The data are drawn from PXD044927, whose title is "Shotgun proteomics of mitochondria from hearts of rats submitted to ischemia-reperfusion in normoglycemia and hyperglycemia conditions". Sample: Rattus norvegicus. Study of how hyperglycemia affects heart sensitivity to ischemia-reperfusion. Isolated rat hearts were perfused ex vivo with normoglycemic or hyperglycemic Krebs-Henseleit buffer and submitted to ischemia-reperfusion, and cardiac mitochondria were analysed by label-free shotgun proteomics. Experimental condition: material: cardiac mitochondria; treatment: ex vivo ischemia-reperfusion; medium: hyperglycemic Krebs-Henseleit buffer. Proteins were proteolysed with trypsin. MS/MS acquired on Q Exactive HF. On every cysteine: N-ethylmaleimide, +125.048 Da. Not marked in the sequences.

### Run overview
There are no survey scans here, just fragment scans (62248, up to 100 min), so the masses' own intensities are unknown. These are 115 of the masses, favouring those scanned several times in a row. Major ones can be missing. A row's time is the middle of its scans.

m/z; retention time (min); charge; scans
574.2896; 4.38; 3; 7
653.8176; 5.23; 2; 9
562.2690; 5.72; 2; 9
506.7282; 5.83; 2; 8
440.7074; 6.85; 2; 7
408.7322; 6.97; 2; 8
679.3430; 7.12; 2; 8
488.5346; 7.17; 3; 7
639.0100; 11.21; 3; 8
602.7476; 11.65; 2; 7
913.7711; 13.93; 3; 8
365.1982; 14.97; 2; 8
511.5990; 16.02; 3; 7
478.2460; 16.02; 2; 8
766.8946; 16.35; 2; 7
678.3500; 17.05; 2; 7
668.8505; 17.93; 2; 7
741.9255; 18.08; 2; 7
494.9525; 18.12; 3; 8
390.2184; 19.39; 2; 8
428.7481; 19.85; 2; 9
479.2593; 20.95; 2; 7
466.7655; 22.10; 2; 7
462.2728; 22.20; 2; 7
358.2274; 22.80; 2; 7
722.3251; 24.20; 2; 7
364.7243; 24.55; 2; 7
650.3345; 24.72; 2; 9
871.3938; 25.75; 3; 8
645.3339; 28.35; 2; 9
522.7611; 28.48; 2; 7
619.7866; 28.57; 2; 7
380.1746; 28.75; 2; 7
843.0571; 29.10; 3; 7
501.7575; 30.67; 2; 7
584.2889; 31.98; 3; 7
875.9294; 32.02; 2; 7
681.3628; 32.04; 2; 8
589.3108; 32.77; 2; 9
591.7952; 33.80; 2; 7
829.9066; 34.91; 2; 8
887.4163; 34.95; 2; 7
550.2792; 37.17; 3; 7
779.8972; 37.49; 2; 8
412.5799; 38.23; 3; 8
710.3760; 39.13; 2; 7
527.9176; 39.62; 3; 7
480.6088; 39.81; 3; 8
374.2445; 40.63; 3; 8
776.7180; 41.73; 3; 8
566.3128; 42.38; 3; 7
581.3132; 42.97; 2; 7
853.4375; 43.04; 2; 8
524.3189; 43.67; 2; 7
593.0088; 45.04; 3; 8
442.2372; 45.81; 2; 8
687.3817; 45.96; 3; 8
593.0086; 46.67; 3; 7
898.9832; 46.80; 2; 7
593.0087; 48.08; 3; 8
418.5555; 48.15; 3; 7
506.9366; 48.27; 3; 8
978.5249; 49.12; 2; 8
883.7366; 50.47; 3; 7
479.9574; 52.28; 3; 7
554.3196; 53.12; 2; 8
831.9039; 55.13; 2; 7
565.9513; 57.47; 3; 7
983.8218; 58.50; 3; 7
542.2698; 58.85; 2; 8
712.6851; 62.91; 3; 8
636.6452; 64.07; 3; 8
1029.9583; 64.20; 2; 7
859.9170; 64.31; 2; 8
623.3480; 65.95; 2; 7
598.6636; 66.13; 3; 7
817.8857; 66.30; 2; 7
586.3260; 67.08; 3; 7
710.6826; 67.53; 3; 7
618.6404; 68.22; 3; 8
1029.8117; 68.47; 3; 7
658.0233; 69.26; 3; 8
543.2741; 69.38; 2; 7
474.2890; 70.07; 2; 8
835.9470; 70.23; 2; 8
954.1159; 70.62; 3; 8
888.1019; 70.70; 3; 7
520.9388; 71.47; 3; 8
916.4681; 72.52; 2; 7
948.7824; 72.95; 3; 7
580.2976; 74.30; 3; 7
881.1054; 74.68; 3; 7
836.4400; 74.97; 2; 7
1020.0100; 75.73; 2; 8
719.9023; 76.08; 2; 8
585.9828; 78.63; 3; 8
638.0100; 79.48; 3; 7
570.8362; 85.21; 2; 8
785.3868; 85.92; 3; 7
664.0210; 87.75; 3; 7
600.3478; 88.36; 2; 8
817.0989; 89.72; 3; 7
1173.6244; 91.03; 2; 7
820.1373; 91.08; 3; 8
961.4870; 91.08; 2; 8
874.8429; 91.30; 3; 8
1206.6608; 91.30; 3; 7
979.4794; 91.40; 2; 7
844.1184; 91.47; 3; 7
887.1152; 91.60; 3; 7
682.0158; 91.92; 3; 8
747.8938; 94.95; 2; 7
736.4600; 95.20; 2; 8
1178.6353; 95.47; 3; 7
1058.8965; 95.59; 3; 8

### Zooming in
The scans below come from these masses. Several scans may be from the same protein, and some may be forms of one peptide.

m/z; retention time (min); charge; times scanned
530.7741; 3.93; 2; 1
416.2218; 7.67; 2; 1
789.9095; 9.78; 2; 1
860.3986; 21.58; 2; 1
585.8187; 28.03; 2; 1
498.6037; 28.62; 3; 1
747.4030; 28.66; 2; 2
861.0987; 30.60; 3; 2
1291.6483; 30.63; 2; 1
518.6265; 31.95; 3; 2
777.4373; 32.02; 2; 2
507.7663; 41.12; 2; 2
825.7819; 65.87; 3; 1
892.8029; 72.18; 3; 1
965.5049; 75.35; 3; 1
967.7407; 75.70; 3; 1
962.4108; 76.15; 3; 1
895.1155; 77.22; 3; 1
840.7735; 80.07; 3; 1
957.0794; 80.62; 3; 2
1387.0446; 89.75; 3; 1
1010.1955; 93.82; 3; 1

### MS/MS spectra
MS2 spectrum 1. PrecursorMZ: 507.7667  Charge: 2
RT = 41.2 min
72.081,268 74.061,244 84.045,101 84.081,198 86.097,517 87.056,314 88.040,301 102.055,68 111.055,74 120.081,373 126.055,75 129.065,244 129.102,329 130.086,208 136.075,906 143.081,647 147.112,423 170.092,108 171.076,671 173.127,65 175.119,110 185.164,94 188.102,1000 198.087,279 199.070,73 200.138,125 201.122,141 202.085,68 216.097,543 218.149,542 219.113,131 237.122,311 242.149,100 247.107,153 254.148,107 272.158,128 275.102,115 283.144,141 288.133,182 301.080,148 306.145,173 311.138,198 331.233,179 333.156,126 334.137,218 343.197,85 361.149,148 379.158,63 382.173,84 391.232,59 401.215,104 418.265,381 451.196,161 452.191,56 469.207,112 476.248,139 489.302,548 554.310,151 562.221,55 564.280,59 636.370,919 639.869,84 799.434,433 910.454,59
Top hit: NTYFASIAK - 0.99
Protein: Medium-chain specific acyl-CoA dehydrogenase, mitochondrial (Acadm, P08503)
Annotation: y1 at 147.112, y2 at 218.149, y3 at 331.233, y4 at 418.265, y5 at 489.302, y6 at 636.370, y7 at 799.434, b2 at 216.097, b3 at 379.158, y1-H2O at 129.102, y1-NH3 at 130.086, y2-H2O at 200.138, y2-NH3 at 201.122, b2-H2O at 198.087, b2-NH3 at 199.070, b3-H2O at 361.149, a1 at 87.056, a2 at 188.102, internal FA at 219.113, internal ASI-H2O at 254.148, internal ASI at 272.158, internal YF-CO at 283.144, internal FAS-H2O at 288.133, internal FAS at 306.145, internal YF at 311.138, internal ASIA at 343.197, internal YFA at 382.173, internal YFAS at 469.207, immonium T at 74.061, immonium K-NH3 at 84.081, immonium L/I at 86.097, immonium F at 120.081, immonium Y at 136.075

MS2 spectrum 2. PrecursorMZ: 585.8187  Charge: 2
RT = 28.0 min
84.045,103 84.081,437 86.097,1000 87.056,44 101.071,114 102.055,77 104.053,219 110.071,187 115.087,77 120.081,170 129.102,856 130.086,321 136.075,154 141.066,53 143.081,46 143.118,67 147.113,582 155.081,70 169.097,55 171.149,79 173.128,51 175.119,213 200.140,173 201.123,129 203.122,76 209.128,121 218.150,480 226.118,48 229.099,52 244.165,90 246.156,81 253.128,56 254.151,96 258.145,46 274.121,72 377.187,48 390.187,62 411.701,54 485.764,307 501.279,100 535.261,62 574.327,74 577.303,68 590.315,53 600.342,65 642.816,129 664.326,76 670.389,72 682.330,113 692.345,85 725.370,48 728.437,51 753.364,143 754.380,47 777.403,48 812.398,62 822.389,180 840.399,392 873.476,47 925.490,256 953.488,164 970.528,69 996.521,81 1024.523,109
Relative to scan 1, this peptide measures about 156.10 Da heavier. Recurring here: that scan's y1 and y2. Moved by the same mass: scan 1's b3 to 535.261 (b4 here).
Top hit: RNTYFASIAK - 0.99
Protein: Medium-chain specific acyl-CoA dehydrogenase, mitochondrial (Acadm, P08503)
Annotation: y1 at 147.113, y2 at 218.150, b4 at 535.261, b5 at 682.330, b6 at 753.364, b6^2 at 377.187, b7 at 840.399, b8 at 953.488, b9 at 1024.523, y1-H2O at 129.102, y1-NH3 at 130.086, y2-H2O at 200.140, y2-NH3 at 201.123, y9-H2O at 996.521, b5-H2O at 664.326, b7-H2O at 822.389, b7-H2O^2 at 411.701, a6 at 725.370, a8 at 925.490, precursor-NH3^2 at 577.303, immonium K-NH3 at 84.081, immonium L/I at 86.097, immonium N at 87.056, immonium F at 120.081, immonium Y at 136.075

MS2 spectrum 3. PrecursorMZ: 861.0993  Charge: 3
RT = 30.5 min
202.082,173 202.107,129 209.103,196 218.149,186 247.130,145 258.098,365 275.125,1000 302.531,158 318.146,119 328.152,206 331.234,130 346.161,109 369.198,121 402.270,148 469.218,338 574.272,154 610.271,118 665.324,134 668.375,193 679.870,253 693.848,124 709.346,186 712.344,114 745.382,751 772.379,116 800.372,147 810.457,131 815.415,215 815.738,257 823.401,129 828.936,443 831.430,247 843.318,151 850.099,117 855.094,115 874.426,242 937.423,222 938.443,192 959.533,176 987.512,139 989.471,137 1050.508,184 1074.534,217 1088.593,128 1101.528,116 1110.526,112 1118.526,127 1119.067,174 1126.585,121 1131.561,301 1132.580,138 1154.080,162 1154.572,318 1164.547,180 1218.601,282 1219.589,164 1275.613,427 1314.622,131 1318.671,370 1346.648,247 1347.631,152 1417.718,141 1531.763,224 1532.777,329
Top hit: HHATYVNNLNVTEEKYHEALAK - 0.99
Protein: Superoxide dismutase [Mn], mitochondrial (Sod2, P07895)
Annotation: y2 at 218.149, y3 at 331.234, y4 at 402.270, y6 at 668.375, y7 at 831.430, y8 at 959.533, y9 at 1088.593, y11 at 1318.671, y12 at 1417.718, y13 at 1531.763, y20^2 at 1154.080, y21^3 at 815.415, b2 at 275.125, b3 at 346.161, b5 at 610.271, b6 at 709.346, b7 at 823.401, b8 at 937.423, b8^2 at 469.218, b9 at 1050.508, b10 at 1164.547, b3-H2O at 328.152, b10-NH3^2 at 574.272, b12-H2O at 1346.648, b12-NH3 at 1347.631, a2 at 247.130, precursor-H2O^3 at 855.094, internal HA at 209.103, y20^2 M+1 at 1154.572, y13 M+1 at 1532.777

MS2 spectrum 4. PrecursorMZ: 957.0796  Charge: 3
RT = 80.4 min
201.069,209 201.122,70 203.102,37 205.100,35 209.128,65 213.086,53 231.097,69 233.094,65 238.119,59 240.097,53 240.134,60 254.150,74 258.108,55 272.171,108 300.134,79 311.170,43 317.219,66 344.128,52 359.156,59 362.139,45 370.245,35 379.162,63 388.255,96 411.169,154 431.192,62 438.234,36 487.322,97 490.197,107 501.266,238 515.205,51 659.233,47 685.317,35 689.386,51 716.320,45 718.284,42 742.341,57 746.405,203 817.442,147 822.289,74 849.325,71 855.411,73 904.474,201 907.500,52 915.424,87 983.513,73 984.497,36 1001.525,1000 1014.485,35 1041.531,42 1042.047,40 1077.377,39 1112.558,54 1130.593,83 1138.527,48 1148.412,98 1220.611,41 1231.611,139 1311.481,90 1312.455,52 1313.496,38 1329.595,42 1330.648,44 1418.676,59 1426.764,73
Top hit: MTEQPMMCAYCVTEPSAGSDVAGIK - 0.99
Protein: Medium-chain specific acyl-CoA dehydrogenase, mitochondrial (Acadm, P08503)
Annotation: y3 at 317.219, y4 at 388.255, y5 at 487.322, y7 at 689.386, y8 at 746.405, y9 at 817.442, y10 at 904.474, y11 at 1001.525, y11^2 at 501.266, y13 at 1231.611, b2 at 233.094, b3 at 362.139, b4 at 490.197, b6 at 718.284, b7 at 849.325, b8 at 1077.377, b9 at 1148.412, b10 at 1311.481, y4-H2O at 370.245, y11-H2O at 983.513, y11-NH3 at 984.497, y12-H2O at 1112.558, b3-H2O at 344.128, a2 at 205.100, internal VT at 201.122, internal TE-CO at 203.102, internal TE-H2O at 213.086, internal TE at 231.097, internal EQ-H2O at 240.097, internal EQ at 258.108, internal TEQ at 359.156, internal PSAGSD at 515.205, internal PMMCA at 659.233

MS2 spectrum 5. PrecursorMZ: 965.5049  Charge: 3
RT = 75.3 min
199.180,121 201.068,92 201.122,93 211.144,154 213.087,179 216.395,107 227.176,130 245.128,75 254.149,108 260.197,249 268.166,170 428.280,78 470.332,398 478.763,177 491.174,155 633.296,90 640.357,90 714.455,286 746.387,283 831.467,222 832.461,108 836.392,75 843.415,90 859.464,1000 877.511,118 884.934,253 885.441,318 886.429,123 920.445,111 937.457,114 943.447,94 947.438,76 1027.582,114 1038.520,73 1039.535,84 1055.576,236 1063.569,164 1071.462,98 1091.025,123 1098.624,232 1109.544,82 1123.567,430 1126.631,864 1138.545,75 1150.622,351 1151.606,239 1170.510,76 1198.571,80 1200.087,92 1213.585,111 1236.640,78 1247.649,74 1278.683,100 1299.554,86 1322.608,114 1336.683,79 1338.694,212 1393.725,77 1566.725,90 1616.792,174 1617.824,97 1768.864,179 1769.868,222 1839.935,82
Top hit: FAREEIIPVAPDYDKSGEYPFPLIK - 0.99
Protein: Medium-chain specific acyl-CoA dehydrogenase, mitochondrial (Acadm, P08503)
Annotation: y2 at 260.197, y4 at 470.332, y6 at 714.455, y7 at 877.511, y9 at 1063.569, y10 at 1150.622, y12 at 1393.725, y15 at 1768.864, y15^2 at 884.934, y16 at 1839.935, y16^2 at 920.445, b5 at 633.296, b6 at 746.387, b7 at 859.464, b8^2 at 478.763, b9 at 1055.576, b10 at 1126.631, b12 at 1338.694, b14 at 1616.792, b19^2 at 1091.025, a7 at 831.467, a10 at 1098.624, internal II-CO at 199.180, internal IP at 211.144, internal PD at 213.087, internal II at 227.176, internal PF at 245.128, internal PVA at 268.166, internal PDYD at 491.174, y15^2 M+1 at 885.441, y15 M+1 at 1769.868

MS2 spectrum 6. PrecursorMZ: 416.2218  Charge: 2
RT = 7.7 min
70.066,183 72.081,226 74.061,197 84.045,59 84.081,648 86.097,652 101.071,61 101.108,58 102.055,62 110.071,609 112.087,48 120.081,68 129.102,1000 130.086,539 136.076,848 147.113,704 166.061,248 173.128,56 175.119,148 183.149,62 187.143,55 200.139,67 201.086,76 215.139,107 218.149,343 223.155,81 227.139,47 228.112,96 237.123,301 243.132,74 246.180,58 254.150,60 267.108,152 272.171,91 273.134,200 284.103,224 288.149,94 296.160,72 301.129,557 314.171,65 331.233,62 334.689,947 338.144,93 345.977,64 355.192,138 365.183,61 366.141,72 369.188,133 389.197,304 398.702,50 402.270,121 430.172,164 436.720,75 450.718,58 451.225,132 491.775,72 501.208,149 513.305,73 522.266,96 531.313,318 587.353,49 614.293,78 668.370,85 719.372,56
Against scan 3, the neutral mass is about 1749.85 Da lighter. Recurring here: that scan's y2, y3, y4 and y6.
Top hit: YHEALAK - 0.99
Protein: Superoxide dismutase [Mn], mitochondrial (Sod2, P07895)
Annotation: y1 at 147.113, y2 at 218.149, y3 at 331.233, y4 at 402.270, y5 at 531.313, y6 at 668.370, y6^2 at 334.689, b2 at 301.129, b3 at 430.172, b4 at 501.208, b5 at 614.293, y1-H2O at 129.102, y1-NH3 at 130.086, y2-H2O at 200.139, y5-H2O at 513.305, a2 at 273.134, internal EA at 201.086, internal HE at 267.108, internal EAL-H2O at 296.160, internal EAL at 314.171, internal HEA at 338.144, immonium E-H2O at 84.045, immonium K-NH3 at 84.081, immonium L/I at 86.097, immonium K at 101.108, immonium E at 102.055, immonium H at 110.071, immonium Y at 136.076

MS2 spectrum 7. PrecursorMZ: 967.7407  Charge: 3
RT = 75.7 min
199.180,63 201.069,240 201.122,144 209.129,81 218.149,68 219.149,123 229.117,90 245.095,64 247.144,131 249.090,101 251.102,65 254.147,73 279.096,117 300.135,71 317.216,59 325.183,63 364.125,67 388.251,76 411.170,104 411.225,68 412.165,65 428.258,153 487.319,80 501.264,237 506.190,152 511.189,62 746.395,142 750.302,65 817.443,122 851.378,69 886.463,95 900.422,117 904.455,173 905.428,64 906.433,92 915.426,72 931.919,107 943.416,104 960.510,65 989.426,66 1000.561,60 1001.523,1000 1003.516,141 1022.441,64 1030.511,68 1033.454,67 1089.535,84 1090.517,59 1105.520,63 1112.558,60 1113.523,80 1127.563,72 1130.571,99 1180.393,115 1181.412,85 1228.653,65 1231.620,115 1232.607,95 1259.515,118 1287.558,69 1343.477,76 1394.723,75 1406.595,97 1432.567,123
Compared with scan 4, this peptide measures about 31.98 Da heavier. The peaks in common include that scan's y3, y4, y5, y8, y9, y11, y11^2 and y13. Shifted by that mass: scan 4's b9 to 1180.393, b10 to 1343.477.
Top hit: M(+15.99)TEQPMM(+15.99)CAYCVTEPSAGSDVAGIK - 0.50; alternatively M(+15.99)TEQPM(+15.99)MCAYCVTEPSAGSDVAGIK - 0.45
The doubt is over which residue is modified.
Protein: Medium-chain specific acyl-CoA dehydrogenase, mitochondrial (Acadm, P08503)
Annotation, taking the likeliest candidate: y3 at 317.216, y4 at 388.251, y5 at 487.319, y8 at 746.395, y9 at 817.443, y11 at 1001.523, y11^2 at 501.264, y12 at 1130.571, y13 at 1231.620, b2 at 249.090, b4 at 506.190, b9 at 1180.393, b10 at 1343.477, y10-H2O at 886.463, y12-H2O at 1112.558, y12-NH3 at 1113.523

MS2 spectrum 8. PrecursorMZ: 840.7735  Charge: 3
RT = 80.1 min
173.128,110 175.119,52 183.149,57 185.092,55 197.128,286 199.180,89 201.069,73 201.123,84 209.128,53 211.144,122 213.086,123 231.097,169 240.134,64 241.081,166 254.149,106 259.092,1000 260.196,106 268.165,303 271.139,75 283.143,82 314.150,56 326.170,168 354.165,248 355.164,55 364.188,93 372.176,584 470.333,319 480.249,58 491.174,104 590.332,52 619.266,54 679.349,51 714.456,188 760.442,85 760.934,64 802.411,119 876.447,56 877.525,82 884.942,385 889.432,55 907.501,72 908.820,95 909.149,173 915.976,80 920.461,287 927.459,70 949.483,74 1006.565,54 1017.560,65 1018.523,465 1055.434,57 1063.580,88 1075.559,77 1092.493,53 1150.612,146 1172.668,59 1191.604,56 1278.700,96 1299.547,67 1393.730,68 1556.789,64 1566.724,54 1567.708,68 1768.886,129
Relative to scan 5, the neutral mass is about 374.19 Da lighter. The peaks in common include scan 5's y6, y7, y9, y10, y12, y15, y15^2 and y16^2.
Top hit: EEIIPVAPDYDKSGEYPFPLIK - 0.90
Protein: Medium-chain specific acyl-CoA dehydrogenase, mitochondrial (Acadm, P08503)
Annotation: y2 at 260.196, y4 at 470.333, y6 at 714.456, y7 at 877.525, y8 at 1006.565, y9 at 1063.580, y10 at 1150.612, y11 at 1278.700, y12 at 1393.730, y13 at 1556.789, y15 at 1768.886, y15^2 at 884.942, y16^2 at 920.461, y18^2 at 1018.523, b2 at 259.092, b3 at 372.176, b2-H2O at 241.081, b3-H2O at 354.165, a2 at 231.097, internal IP-CO at 183.149, internal PD-CO at 185.092, internal PV at 197.128, internal IP at 211.144, internal PD at 213.086, internal PVA at 268.165, internal PDYD at 491.174

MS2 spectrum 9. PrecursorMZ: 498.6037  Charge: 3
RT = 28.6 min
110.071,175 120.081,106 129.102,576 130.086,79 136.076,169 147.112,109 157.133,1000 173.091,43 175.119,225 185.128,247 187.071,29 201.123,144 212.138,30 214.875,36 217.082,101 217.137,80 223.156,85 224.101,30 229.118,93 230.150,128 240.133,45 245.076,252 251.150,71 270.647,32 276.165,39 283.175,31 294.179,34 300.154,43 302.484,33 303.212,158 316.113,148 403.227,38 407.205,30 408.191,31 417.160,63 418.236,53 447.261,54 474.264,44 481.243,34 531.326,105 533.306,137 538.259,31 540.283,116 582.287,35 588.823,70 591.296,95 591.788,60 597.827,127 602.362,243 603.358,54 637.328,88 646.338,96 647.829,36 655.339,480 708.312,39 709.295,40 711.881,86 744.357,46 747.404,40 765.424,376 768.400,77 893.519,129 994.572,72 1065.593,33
Top hit: ALDEATKYALDRK - 0.99
Protein: Medium-chain specific acyl-CoA dehydrogenase, mitochondrial (Acadm, P08503)
Annotation: y1 at 147.112, y2 at 303.212, y3 at 418.236, y4 at 531.326, y5 at 602.362, y6 at 765.424, y7 at 893.519, y7^2 at 447.261, y8 at 994.572, y9 at 1065.593, y9^2 at 533.306, y10^2 at 597.827, y11^2 at 655.339, y12^2 at 711.881, b2 at 185.128, b3 at 300.154, y1-H2O at 129.102, y1-NH3 at 130.086, y6-H2O at 747.404, y10-H2O^2 at 588.823, y11-H2O^2 at 646.338, a2 at 157.133, internal AT at 173.091, internal LD-CO at 201.123, internal TK-H2O at 212.138, internal DE-CO at 217.082, internal LD at 229.118, internal TK at 230.150, internal DE at 245.076, internal DEA at 316.113, internal DEAT at 417.160, immonium Y at 136.076

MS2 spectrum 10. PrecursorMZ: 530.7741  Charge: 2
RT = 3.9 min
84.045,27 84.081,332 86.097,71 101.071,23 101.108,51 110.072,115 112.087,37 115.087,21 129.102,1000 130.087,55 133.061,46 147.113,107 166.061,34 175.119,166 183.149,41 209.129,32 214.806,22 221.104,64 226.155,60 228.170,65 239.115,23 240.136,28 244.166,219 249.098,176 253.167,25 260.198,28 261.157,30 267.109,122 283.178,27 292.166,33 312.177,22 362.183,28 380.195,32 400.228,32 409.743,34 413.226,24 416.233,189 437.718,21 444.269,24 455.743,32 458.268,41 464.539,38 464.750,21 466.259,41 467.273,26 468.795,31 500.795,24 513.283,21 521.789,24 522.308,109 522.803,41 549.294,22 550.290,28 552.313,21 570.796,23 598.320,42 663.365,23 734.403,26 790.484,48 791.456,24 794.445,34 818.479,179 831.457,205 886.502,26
Top hit: EHIEKYKN - 0.99
Protein: Medium-chain specific acyl-CoA dehydrogenase, mitochondrial (Acadm, P08503)
Annotation: y1 at 133.061, y2 at 261.157, y4 at 552.313, y6 at 794.445, y7^2 at 466.259, b2 at 267.109, b3 at 380.195, b7^2 at 464.750, b2-H2O at 249.098, b3-H2O at 362.183, b7-H2O^2 at 455.743, a2 at 239.115, immonium E-H2O at 84.045, immonium K-NH3 at 84.081, immonium L/I at 86.097, immonium K at 101.108, immonium H at 110.072

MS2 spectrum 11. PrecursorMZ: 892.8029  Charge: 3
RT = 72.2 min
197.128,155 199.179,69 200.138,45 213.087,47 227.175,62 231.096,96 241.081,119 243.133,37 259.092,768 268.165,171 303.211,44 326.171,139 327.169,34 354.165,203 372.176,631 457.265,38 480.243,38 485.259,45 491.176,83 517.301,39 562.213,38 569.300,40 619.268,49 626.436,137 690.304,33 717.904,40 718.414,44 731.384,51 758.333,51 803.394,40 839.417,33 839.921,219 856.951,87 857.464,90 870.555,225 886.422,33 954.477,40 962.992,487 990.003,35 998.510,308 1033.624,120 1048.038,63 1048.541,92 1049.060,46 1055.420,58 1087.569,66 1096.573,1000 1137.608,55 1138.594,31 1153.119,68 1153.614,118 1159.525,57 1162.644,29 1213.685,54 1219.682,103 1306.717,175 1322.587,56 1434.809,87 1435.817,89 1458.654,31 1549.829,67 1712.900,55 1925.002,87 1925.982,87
Against scan 8, this peptide measures about 156.09 Da heavier. The peaks in common include that scan's b2 and b3. Shifted by that mass: scan 8's y4 to 626.436 (y5 here), y6 to 870.555 (y7 here), y7 to 1033.624 (y8 here), y9 to 1219.682 (y10 here), y10 to 1306.717 (y11 here).
Top hit: EEIIPVAPDYDKSGEYPFPLIKR - 0.99
Protein: Medium-chain specific acyl-CoA dehydrogenase, mitochondrial (Acadm, P08503)
Annotation: y2 at 303.211, y5 at 626.436, y7 at 870.555, y8 at 1033.624, y10 at 1219.682, y11 at 1306.717, y12 at 1434.809, y12^2 at 717.904, y13 at 1549.829, y14 at 1712.900, y14^2 at 856.951, y16^2 at 962.992, y17^2 at 998.510, y18^2 at 1048.038, y19^2 at 1096.573, y20^2 at 1153.119, b2 at 259.092, b3 at 372.176, b4 at 485.259, y3-NH3^2 at 200.138, y16-NH3^2 at 954.477, y17-NH3^2 at 990.003, y19-H2O^2 at 1087.569, b2-H2O at 241.081, b3-H2O at 354.165, a2 at 231.096, a4 at 457.265, internal PV at 197.128, internal II-CO at 199.179, internal PD at 213.087, internal II at 227.175, internal EI at 243.133, internal PVA at 268.165, internal PVAPD at 480.243, internal PDYD at 491.176, internal PDYDK at 619.268, y18^2 M+1 at 1048.541, y20^2 M+1 at 1153.614, y12 M+1 at 1435.817

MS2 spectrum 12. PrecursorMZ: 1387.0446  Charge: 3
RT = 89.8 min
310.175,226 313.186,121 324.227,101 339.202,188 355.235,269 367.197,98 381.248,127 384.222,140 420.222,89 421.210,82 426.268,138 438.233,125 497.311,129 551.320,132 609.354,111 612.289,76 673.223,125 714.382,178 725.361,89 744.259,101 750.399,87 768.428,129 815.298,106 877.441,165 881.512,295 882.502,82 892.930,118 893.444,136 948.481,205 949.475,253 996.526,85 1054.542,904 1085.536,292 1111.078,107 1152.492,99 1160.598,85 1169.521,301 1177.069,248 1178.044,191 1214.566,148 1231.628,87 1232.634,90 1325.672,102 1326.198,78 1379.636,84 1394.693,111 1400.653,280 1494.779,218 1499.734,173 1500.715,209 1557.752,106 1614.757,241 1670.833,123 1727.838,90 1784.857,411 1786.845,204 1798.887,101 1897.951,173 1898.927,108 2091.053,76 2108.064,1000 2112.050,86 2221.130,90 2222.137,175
Top hit: LQIAACSNQDPLQGTTGLIPLLGIDVWEHAYYLQYK picked at isotope +2 - 0.98
Protein: Superoxide dismutase [Mn], mitochondrial (Sod2, P07895)
Annotation: y2 at 310.175, y3 at 438.233, y4 at 551.320, y5 at 714.382, y6 at 877.441, y7 at 948.481, y8 at 1085.536, y9 at 1214.566, y10 at 1400.653, y11 at 1499.734, y12 at 1614.757, y13 at 1727.838, y14 at 1784.857, y14^2 at 892.930, y15 at 1897.951, y15^2 at 949.475, y17 at 2108.064, y17^2 at 1054.542, y18 at 2221.130, y18^2 at 1111.078, y26^2 at 1494.779, b3 at 355.235, b4 at 426.268, b5 at 497.311, b6 at 725.361, b10 at 1169.521, b12 at 1379.636, y3-H2O at 420.222, y3-NH3 at 421.210, y17-NH3 at 2091.053, b10-NH3 at 1152.492, internal QIA at 313.186, internal LIP at 324.227, internal PLQ at 339.202, internal GLIP at 381.248, internal QIAA at 384.222, internal PLLGID at 609.354, y18 M+1 at 2222.137

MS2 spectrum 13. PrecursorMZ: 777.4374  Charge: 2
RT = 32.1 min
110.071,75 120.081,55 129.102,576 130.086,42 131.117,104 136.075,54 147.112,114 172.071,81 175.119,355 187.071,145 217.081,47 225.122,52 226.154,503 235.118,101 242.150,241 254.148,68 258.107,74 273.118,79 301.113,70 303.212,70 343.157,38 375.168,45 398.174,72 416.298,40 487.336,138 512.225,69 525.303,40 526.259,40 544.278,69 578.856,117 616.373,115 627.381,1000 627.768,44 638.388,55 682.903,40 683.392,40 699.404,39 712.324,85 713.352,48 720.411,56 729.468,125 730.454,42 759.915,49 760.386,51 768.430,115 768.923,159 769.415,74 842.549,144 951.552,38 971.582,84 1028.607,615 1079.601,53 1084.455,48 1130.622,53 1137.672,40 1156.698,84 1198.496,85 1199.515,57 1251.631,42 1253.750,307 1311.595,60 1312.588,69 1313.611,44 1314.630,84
Top hit: GGGEPKGELLEAIKR - 0.99
Protein: Superoxide dismutase [Mn], mitochondrial (Sod2, P07895)
Annotation: y1 at 175.119, y2 at 303.212, y3 at 416.298, y4 at 487.336, y5 at 616.373, y6 at 729.468, y7 at 842.549, y8 at 971.582, y9 at 1028.607, y10 at 1156.698, y10^2 at 578.856, y11 at 1253.750, y11^2 at 627.381, y13^2 at 720.411, b3 at 172.071, b4 at 301.113, b5 at 398.174, b6 at 526.259, b8 at 712.324, y12-H2O^2 at 682.903, y12-NH3^2 at 683.392, a4 at 273.118, precursor-H2O^2 at 768.430, precursor-NH3^2 at 768.923, internal GE at 187.071, internal PK at 226.154, internal PKGEL at 525.303, internal PKGELL at 638.388

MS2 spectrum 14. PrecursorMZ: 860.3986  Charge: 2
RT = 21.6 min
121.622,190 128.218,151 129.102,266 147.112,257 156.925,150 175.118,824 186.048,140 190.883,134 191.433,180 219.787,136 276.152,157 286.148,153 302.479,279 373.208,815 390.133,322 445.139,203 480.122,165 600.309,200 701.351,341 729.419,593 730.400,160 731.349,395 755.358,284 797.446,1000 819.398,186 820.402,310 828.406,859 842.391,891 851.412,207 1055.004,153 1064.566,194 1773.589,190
Top hit: not identified

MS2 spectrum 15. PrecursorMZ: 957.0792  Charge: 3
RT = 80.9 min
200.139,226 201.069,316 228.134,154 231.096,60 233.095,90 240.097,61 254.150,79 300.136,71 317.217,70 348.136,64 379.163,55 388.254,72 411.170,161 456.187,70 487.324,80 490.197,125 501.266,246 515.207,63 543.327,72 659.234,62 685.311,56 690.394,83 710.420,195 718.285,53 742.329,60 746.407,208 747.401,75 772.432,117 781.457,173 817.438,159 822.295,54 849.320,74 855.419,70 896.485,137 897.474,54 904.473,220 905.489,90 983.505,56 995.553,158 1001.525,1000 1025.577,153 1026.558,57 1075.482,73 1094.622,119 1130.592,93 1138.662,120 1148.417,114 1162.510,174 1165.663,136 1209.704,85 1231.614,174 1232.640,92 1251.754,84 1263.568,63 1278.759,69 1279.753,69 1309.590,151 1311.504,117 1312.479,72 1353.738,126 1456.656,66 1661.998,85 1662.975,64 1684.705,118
Same precursor as scan 4 and at about the same time. The peaks in common include scan 4's y4, y5, y8, y9, y10, y11, y11^2 and y13.
Top hit: MTEQPMMCAYCVTEPSAGSDVAGIK - 0.99
Protein: Medium-chain specific acyl-CoA dehydrogenase, mitochondrial (Acadm, P08503)
Annotation: y3 at 317.217, y4 at 388.254, y5 at 487.324, y8 at 746.407, y9 at 817.438, y10 at 904.473, y11 at 1001.525, y11^2 at 501.266, y13 at 1231.614, b2 at 233.095, b4 at 490.197, b6 at 718.285, b7 at 849.320, b9 at 1148.417, y11-H2O at 983.505, internal VAG at 228.134, internal PSAGSD at 515.207, internal PMMCA at 659.234, internal PMMCAY at 822.295

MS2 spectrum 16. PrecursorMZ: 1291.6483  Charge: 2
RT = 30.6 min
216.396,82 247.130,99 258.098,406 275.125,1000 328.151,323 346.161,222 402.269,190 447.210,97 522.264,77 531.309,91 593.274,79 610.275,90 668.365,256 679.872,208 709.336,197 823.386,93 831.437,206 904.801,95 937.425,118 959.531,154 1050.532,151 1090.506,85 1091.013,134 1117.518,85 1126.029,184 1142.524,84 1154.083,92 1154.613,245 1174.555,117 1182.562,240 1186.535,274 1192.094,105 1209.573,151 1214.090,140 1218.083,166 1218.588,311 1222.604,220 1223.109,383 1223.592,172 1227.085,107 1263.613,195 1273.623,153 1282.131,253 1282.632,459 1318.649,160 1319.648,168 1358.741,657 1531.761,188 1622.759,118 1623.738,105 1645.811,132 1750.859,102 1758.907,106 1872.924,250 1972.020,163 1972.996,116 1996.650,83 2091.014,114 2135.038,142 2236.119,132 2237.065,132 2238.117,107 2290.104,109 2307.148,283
Top hit: HHATYVNNLNVTEEKYHEALAK picked at isotope +1 - 0.99
Protein: Superoxide dismutase [Mn], mitochondrial (Sod2, P07895)
Annotation: y4 at 402.269, y5 at 531.309, y6 at 668.365, y7 at 831.437, y8 at 959.531, y11 at 1318.649, y13 at 1531.761, y15 at 1758.907, y16 at 1872.924, y17 at 1972.020, y18 at 2135.038, y19 at 2236.119, y20 at 2307.148, y20^2 at 1154.083, y21^2 at 1222.604, b2 at 275.125, b3 at 346.161, b4 at 447.210, b5 at 610.275, b6 at 709.336, b7 at 823.386, b8 at 937.425, b9 at 1050.532, b11 at 1263.613, b14 at 1622.759, b15 at 1750.859, b18^2 at 1090.506, b19^2 at 1126.029, b20^2 at 1182.562, b21^2 at 1218.083, y20-NH3 at 2290.104, y21-NH3^2 at 1214.090, b3-H2O at 328.151, b19-NH3^2 at 1117.518, b21-NH3^2 at 1209.573, a2 at 247.130, precursor-H2O^2 at 1282.131, precursor-NH3^2 at 1282.632, b18^2 M+1 at 1091.013, b21^2 M+1 at 1218.588, y21^2 M+1 at 1223.109, y11 M+1 at 1319.648

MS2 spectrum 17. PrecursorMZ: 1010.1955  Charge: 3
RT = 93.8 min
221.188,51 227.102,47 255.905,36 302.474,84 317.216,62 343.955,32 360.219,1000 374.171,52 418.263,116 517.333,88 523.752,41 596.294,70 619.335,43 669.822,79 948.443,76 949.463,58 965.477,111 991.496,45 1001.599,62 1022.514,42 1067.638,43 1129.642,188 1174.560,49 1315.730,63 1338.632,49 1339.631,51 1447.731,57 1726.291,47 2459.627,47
Top hit: unidentified

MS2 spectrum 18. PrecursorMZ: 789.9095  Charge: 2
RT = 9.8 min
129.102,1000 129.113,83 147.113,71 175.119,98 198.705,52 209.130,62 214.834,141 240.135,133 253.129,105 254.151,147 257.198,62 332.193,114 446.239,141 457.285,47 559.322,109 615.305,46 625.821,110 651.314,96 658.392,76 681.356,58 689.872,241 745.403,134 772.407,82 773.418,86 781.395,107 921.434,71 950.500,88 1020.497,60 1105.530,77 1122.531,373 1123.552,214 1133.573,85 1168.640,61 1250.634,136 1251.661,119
Top hit: AEKKGDEYVINGQK - 0.99
Protein: Medium-chain specific acyl-CoA dehydrogenase, mitochondrial (Acadm, P08503)
Annotation: y1 at 147.113, y3 at 332.193, y4 at 446.239, y5 at 559.322, y6 at 658.392, y8 at 950.500, y10 at 1122.531, y11 at 1250.634, y11^2 at 625.821, y12^2 at 689.872, b4 at 457.285, b8 at 921.434, b9 at 1020.497, b10 at 1133.573, y1-H2O at 129.102, y10-NH3 at 1105.530, y12-NH3^2 at 681.356, b11-H2O^2 at 615.305, precursor-NH3^2 at 781.395, internal KK at 257.198

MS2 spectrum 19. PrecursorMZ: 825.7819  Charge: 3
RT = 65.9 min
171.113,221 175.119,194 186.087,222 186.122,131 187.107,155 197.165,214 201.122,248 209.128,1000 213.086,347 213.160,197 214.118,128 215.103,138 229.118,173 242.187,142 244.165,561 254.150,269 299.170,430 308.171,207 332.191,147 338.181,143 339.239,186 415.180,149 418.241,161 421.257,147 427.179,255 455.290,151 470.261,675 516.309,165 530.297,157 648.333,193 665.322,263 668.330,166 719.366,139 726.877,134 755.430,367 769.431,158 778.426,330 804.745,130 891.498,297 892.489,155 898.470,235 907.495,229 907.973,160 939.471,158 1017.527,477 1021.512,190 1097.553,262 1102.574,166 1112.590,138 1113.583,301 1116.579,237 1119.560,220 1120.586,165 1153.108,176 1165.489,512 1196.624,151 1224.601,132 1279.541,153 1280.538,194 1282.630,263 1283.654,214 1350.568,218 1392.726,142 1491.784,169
Top hit: GITFEDVRVPKENVLIGEGAGFK - 0.40
Protein: Medium-chain specific acyl-CoA dehydrogenase, mitochondrial (Acadm, P08503), if the peptide is right
Annotation: y7 at 665.322, y9 at 891.498, y20^2 at 1102.574, y21^2 at 1153.108, b2 at 171.113, b9 at 1017.527, b3-H2O at 254.150, b10-NH3 at 1097.553, a3 at 244.165

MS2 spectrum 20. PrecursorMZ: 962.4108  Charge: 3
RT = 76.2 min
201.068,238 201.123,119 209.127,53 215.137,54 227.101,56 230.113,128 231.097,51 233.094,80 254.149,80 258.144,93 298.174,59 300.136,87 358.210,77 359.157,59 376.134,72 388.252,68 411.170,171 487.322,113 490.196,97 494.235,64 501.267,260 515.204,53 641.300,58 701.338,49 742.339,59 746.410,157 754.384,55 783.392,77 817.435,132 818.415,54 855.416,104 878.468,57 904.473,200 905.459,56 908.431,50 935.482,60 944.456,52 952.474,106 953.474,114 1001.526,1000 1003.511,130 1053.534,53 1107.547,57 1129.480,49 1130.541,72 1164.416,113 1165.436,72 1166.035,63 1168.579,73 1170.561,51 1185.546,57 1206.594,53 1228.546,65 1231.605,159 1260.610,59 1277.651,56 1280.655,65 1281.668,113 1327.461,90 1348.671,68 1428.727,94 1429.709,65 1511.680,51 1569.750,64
Top hit: MTEQPM(+15.99)MCAYCVTEPSAGSDVAGIK - 0.45; alternatively MTEQPMM(+15.99)CAYCVTEPSAGSDVAGIK - 0.45
The doubt is over which residue is modified.
Protein: Medium-chain specific acyl-CoA dehydrogenase, mitochondrial (Acadm, P08503)
Annotation, taking the likeliest candidate: y4 at 388.252, y5 at 487.322, y8 at 746.410, y9 at 817.435, y10 at 904.473, y11 at 1001.526, y11^2 at 501.267, y13 at 1231.605, b2 at 233.094, b4 at 490.196, b9 at 1164.416, b10 at 1327.461, internal TEQ at 359.157, internal PM(+15.99)M at 376.134, internal PSAGSD at 515.204
Another precursor seems to contribute: LNEHFLNTTDFLDTIK [z=2] - b4 at 494.235, b5 at 641.300, b6 at 754.384, b10 at 1185.546

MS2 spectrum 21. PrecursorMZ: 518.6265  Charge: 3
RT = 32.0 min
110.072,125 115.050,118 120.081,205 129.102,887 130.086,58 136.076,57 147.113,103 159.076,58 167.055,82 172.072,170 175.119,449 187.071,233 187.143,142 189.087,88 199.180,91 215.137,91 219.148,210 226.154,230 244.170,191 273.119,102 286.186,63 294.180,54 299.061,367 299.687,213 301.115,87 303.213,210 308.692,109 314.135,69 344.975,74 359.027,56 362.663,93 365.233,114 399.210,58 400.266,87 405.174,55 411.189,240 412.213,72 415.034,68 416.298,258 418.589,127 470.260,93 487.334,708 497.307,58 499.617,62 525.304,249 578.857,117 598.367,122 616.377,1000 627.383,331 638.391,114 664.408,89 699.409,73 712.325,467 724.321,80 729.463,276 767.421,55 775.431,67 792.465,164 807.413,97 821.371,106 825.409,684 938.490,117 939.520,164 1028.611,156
Same neutral mass as scan 13, in a different charge state and at about the same time. Recurring here: that scan's y2, y3, y4, y5, y6, y9, y10^2 and y11^2.
Top hit: GGGEPKGELLEAIKR - 0.99
Protein: Superoxide dismutase [Mn], mitochondrial (Sod2, P07895)
Annotation: y1 at 175.119, y2 at 303.213, y3 at 416.298, y4 at 487.334, y4^2 at 244.170, y5 at 616.377, y5^2 at 308.692, y6 at 729.463, y6^2 at 365.233, y9 at 1028.611, y10^2 at 578.857, y11^2 at 627.383, y14^3 at 499.617, b2 at 115.050, b3 at 172.072, b4 at 301.115, b8 at 712.325, b9 at 825.409, b10 at 938.490, y2-NH3 at 286.186, y5-H2O at 598.367, y5-H2O^2 at 299.687, a4 at 273.119, internal GE-CO at 159.076, internal GE at 187.071, internal PK at 226.154, internal PKGEL at 525.304, internal PKGELL at 638.391

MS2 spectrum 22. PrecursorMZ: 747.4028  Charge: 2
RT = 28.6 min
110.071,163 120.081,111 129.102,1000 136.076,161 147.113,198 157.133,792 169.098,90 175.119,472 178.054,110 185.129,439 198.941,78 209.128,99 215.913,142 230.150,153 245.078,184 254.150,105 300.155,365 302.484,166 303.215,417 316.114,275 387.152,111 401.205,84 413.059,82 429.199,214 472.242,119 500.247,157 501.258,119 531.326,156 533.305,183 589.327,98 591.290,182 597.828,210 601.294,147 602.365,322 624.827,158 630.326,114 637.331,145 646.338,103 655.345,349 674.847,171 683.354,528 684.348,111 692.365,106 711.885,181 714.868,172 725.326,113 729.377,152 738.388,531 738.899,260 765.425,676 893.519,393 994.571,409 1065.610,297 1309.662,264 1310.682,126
The same neutral mass as scan 9, in a different charge state and at about the same time. Recurring here: scan 9's y6, y7, y8, y9, y9^2, y10^2, y11^2 and y12^2.
Top hit: ALDEATKYALDRK - 0.99
Protein: Medium-chain specific acyl-CoA dehydrogenase, mitochondrial (Acadm, P08503)
Annotation: y1 at 147.113, y2 at 303.215, y4 at 531.326, y5 at 602.365, y6 at 765.425, y7 at 893.519, y8 at 994.571, y9 at 1065.610, y9^2 at 533.305, y10^2 at 597.828, y11 at 1309.662, y11^2 at 655.345, y12^2 at 711.885, b2 at 185.129, b3 at 300.155, b4 at 429.199, b7 at 729.377, y1-H2O at 129.102, y11-H2O^2 at 646.338, a2 at 157.133, a4 at 401.205, precursor-H2O^2 at 738.388, precursor-NH3^2 at 738.899, internal TK at 230.150, internal DE at 245.078, internal DEA at 316.114, immonium Y at 136.076

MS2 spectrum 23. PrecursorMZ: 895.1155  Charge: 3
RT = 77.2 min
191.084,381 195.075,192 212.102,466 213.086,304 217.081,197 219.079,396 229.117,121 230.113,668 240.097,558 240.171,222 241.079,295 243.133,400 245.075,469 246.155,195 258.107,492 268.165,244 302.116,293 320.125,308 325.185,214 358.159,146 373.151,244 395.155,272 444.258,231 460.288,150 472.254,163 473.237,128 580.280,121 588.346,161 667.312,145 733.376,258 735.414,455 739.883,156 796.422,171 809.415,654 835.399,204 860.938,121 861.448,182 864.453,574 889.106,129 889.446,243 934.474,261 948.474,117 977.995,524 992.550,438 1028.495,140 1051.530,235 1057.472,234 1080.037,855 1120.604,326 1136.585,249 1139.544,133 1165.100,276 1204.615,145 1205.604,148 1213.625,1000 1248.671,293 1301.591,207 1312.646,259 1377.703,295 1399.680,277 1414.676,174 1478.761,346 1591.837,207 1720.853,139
Top hit: QEPGLGFSFELTEQQKEFQTIAR - 0.99
Protein: Medium-chain specific acyl-CoA dehydrogenase, mitochondrial (Acadm, P08503)
Annotation: y2 at 246.155, y4 at 460.288, y5 at 588.346, y6 at 735.414, y7 at 864.453, y8 at 992.550, y9 at 1120.604, y10 at 1248.671, y11 at 1377.703, y12 at 1478.761, y12^2 at 739.883, y13 at 1591.837, y13^2 at 796.422, y14^2 at 860.938, y15^2 at 934.474, y16^2 at 977.995, y17^2 at 1051.530, y18^2 at 1080.037, y19^2 at 1136.585, y20^2 at 1165.100, y21^2 at 1213.625, y21^3 at 809.415, b2 at 258.107, y21-H2O^2 at 1204.615, b2-H2O at 240.097, b2-NH3 at 241.079, b4-NH3 at 395.155, a2 at 230.113, precursor-H2O^3 at 889.106, precursor-NH3^3 at 889.446, internal EL at 243.133, internal PGL at 268.165, internal PGLG at 325.185, internal PGLGF at 472.254
Another precursor seems to contribute: SMTASGNLGHTPFLDEL [z=2] - b2 at 219.079, b3 at 320.125, y6 at 733.376, b11 at 1057.472, b13 at 1301.591, y12 at 1312.646, y13 at 1399.680, b14 at 1414.676

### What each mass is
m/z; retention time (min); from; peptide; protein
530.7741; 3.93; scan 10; EHIEKYKN; Acadm
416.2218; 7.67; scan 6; YHEALAK; Sod2
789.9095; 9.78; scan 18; AEKKGDEYVINGQK; Acadm
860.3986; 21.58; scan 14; unknown; -
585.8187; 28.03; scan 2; RNTYFASIAK; Acadm
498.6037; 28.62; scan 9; ALDEATKYALDRK; Acadm
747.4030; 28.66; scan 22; ALDEATKYALDRK; Acadm
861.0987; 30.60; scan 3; HHATYVNNLNVTEEKYHEALAK; Sod2
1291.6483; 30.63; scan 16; HHATYVNNLNVTEEKYHEALAK picked at isotope +1; Sod2
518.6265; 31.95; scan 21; GGGEPKGELLEAIKR; Sod2
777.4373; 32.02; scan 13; GGGEPKGELLEAIKR; Sod2
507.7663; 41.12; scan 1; NTYFASIAK; Acadm
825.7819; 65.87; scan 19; GITFEDVRVPKENVLIGEGAGFK (only a guess); Acadm, if the peptide is right
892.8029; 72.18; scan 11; EEIIPVAPDYDKSGEYPFPLIKR; Acadm
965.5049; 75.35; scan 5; FAREEIIPVAPDYDKSGEYPFPLIK; Acadm
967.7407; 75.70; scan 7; M(+15.99)TEQPMM(+15.99)CAYCVTEPSAGSDVAGIK (site uncertain); Acadm
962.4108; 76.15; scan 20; MTEQPM(+15.99)MCAYCVTEPSAGSDVAGIK (site uncertain); Acadm
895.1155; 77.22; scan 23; QEPGLGFSFELTEQQKEFQTIAR; Acadm
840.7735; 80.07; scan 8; EEIIPVAPDYDKSGEYPFPLIK; Acadm
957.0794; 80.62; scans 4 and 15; MTEQPMMCAYCVTEPSAGSDVAGIK; Acadm
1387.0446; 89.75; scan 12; LQIAACSNQDPLQGTTGLIPLLGIDVWEHAYYLQYK picked at isotope +2; Sod2
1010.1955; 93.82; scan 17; unknown; -

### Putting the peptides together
- Scans 1, 2, 4, 5, 7, 8, 9, 10, 11, 15, 18, 20, 22 and 23: 10 peptides of Medium-chain specific acyl-CoA dehydrogenase, mitochondrial (Acadm, P08503). These scans cover residues 31-53, 55-80, 149-173, 176-189, 295-307, 349-358 and 414-421 of its 421 residues. Scan 19 may belong here too.
- Scans 3, 6, 12, 13, 16 and 21: 4 peptides of Superoxide dismutase [Mn], mitochondrial (Sod2, P07895). These scans cover residues 54-75, 109-123 and 159-194 of its 222 residues.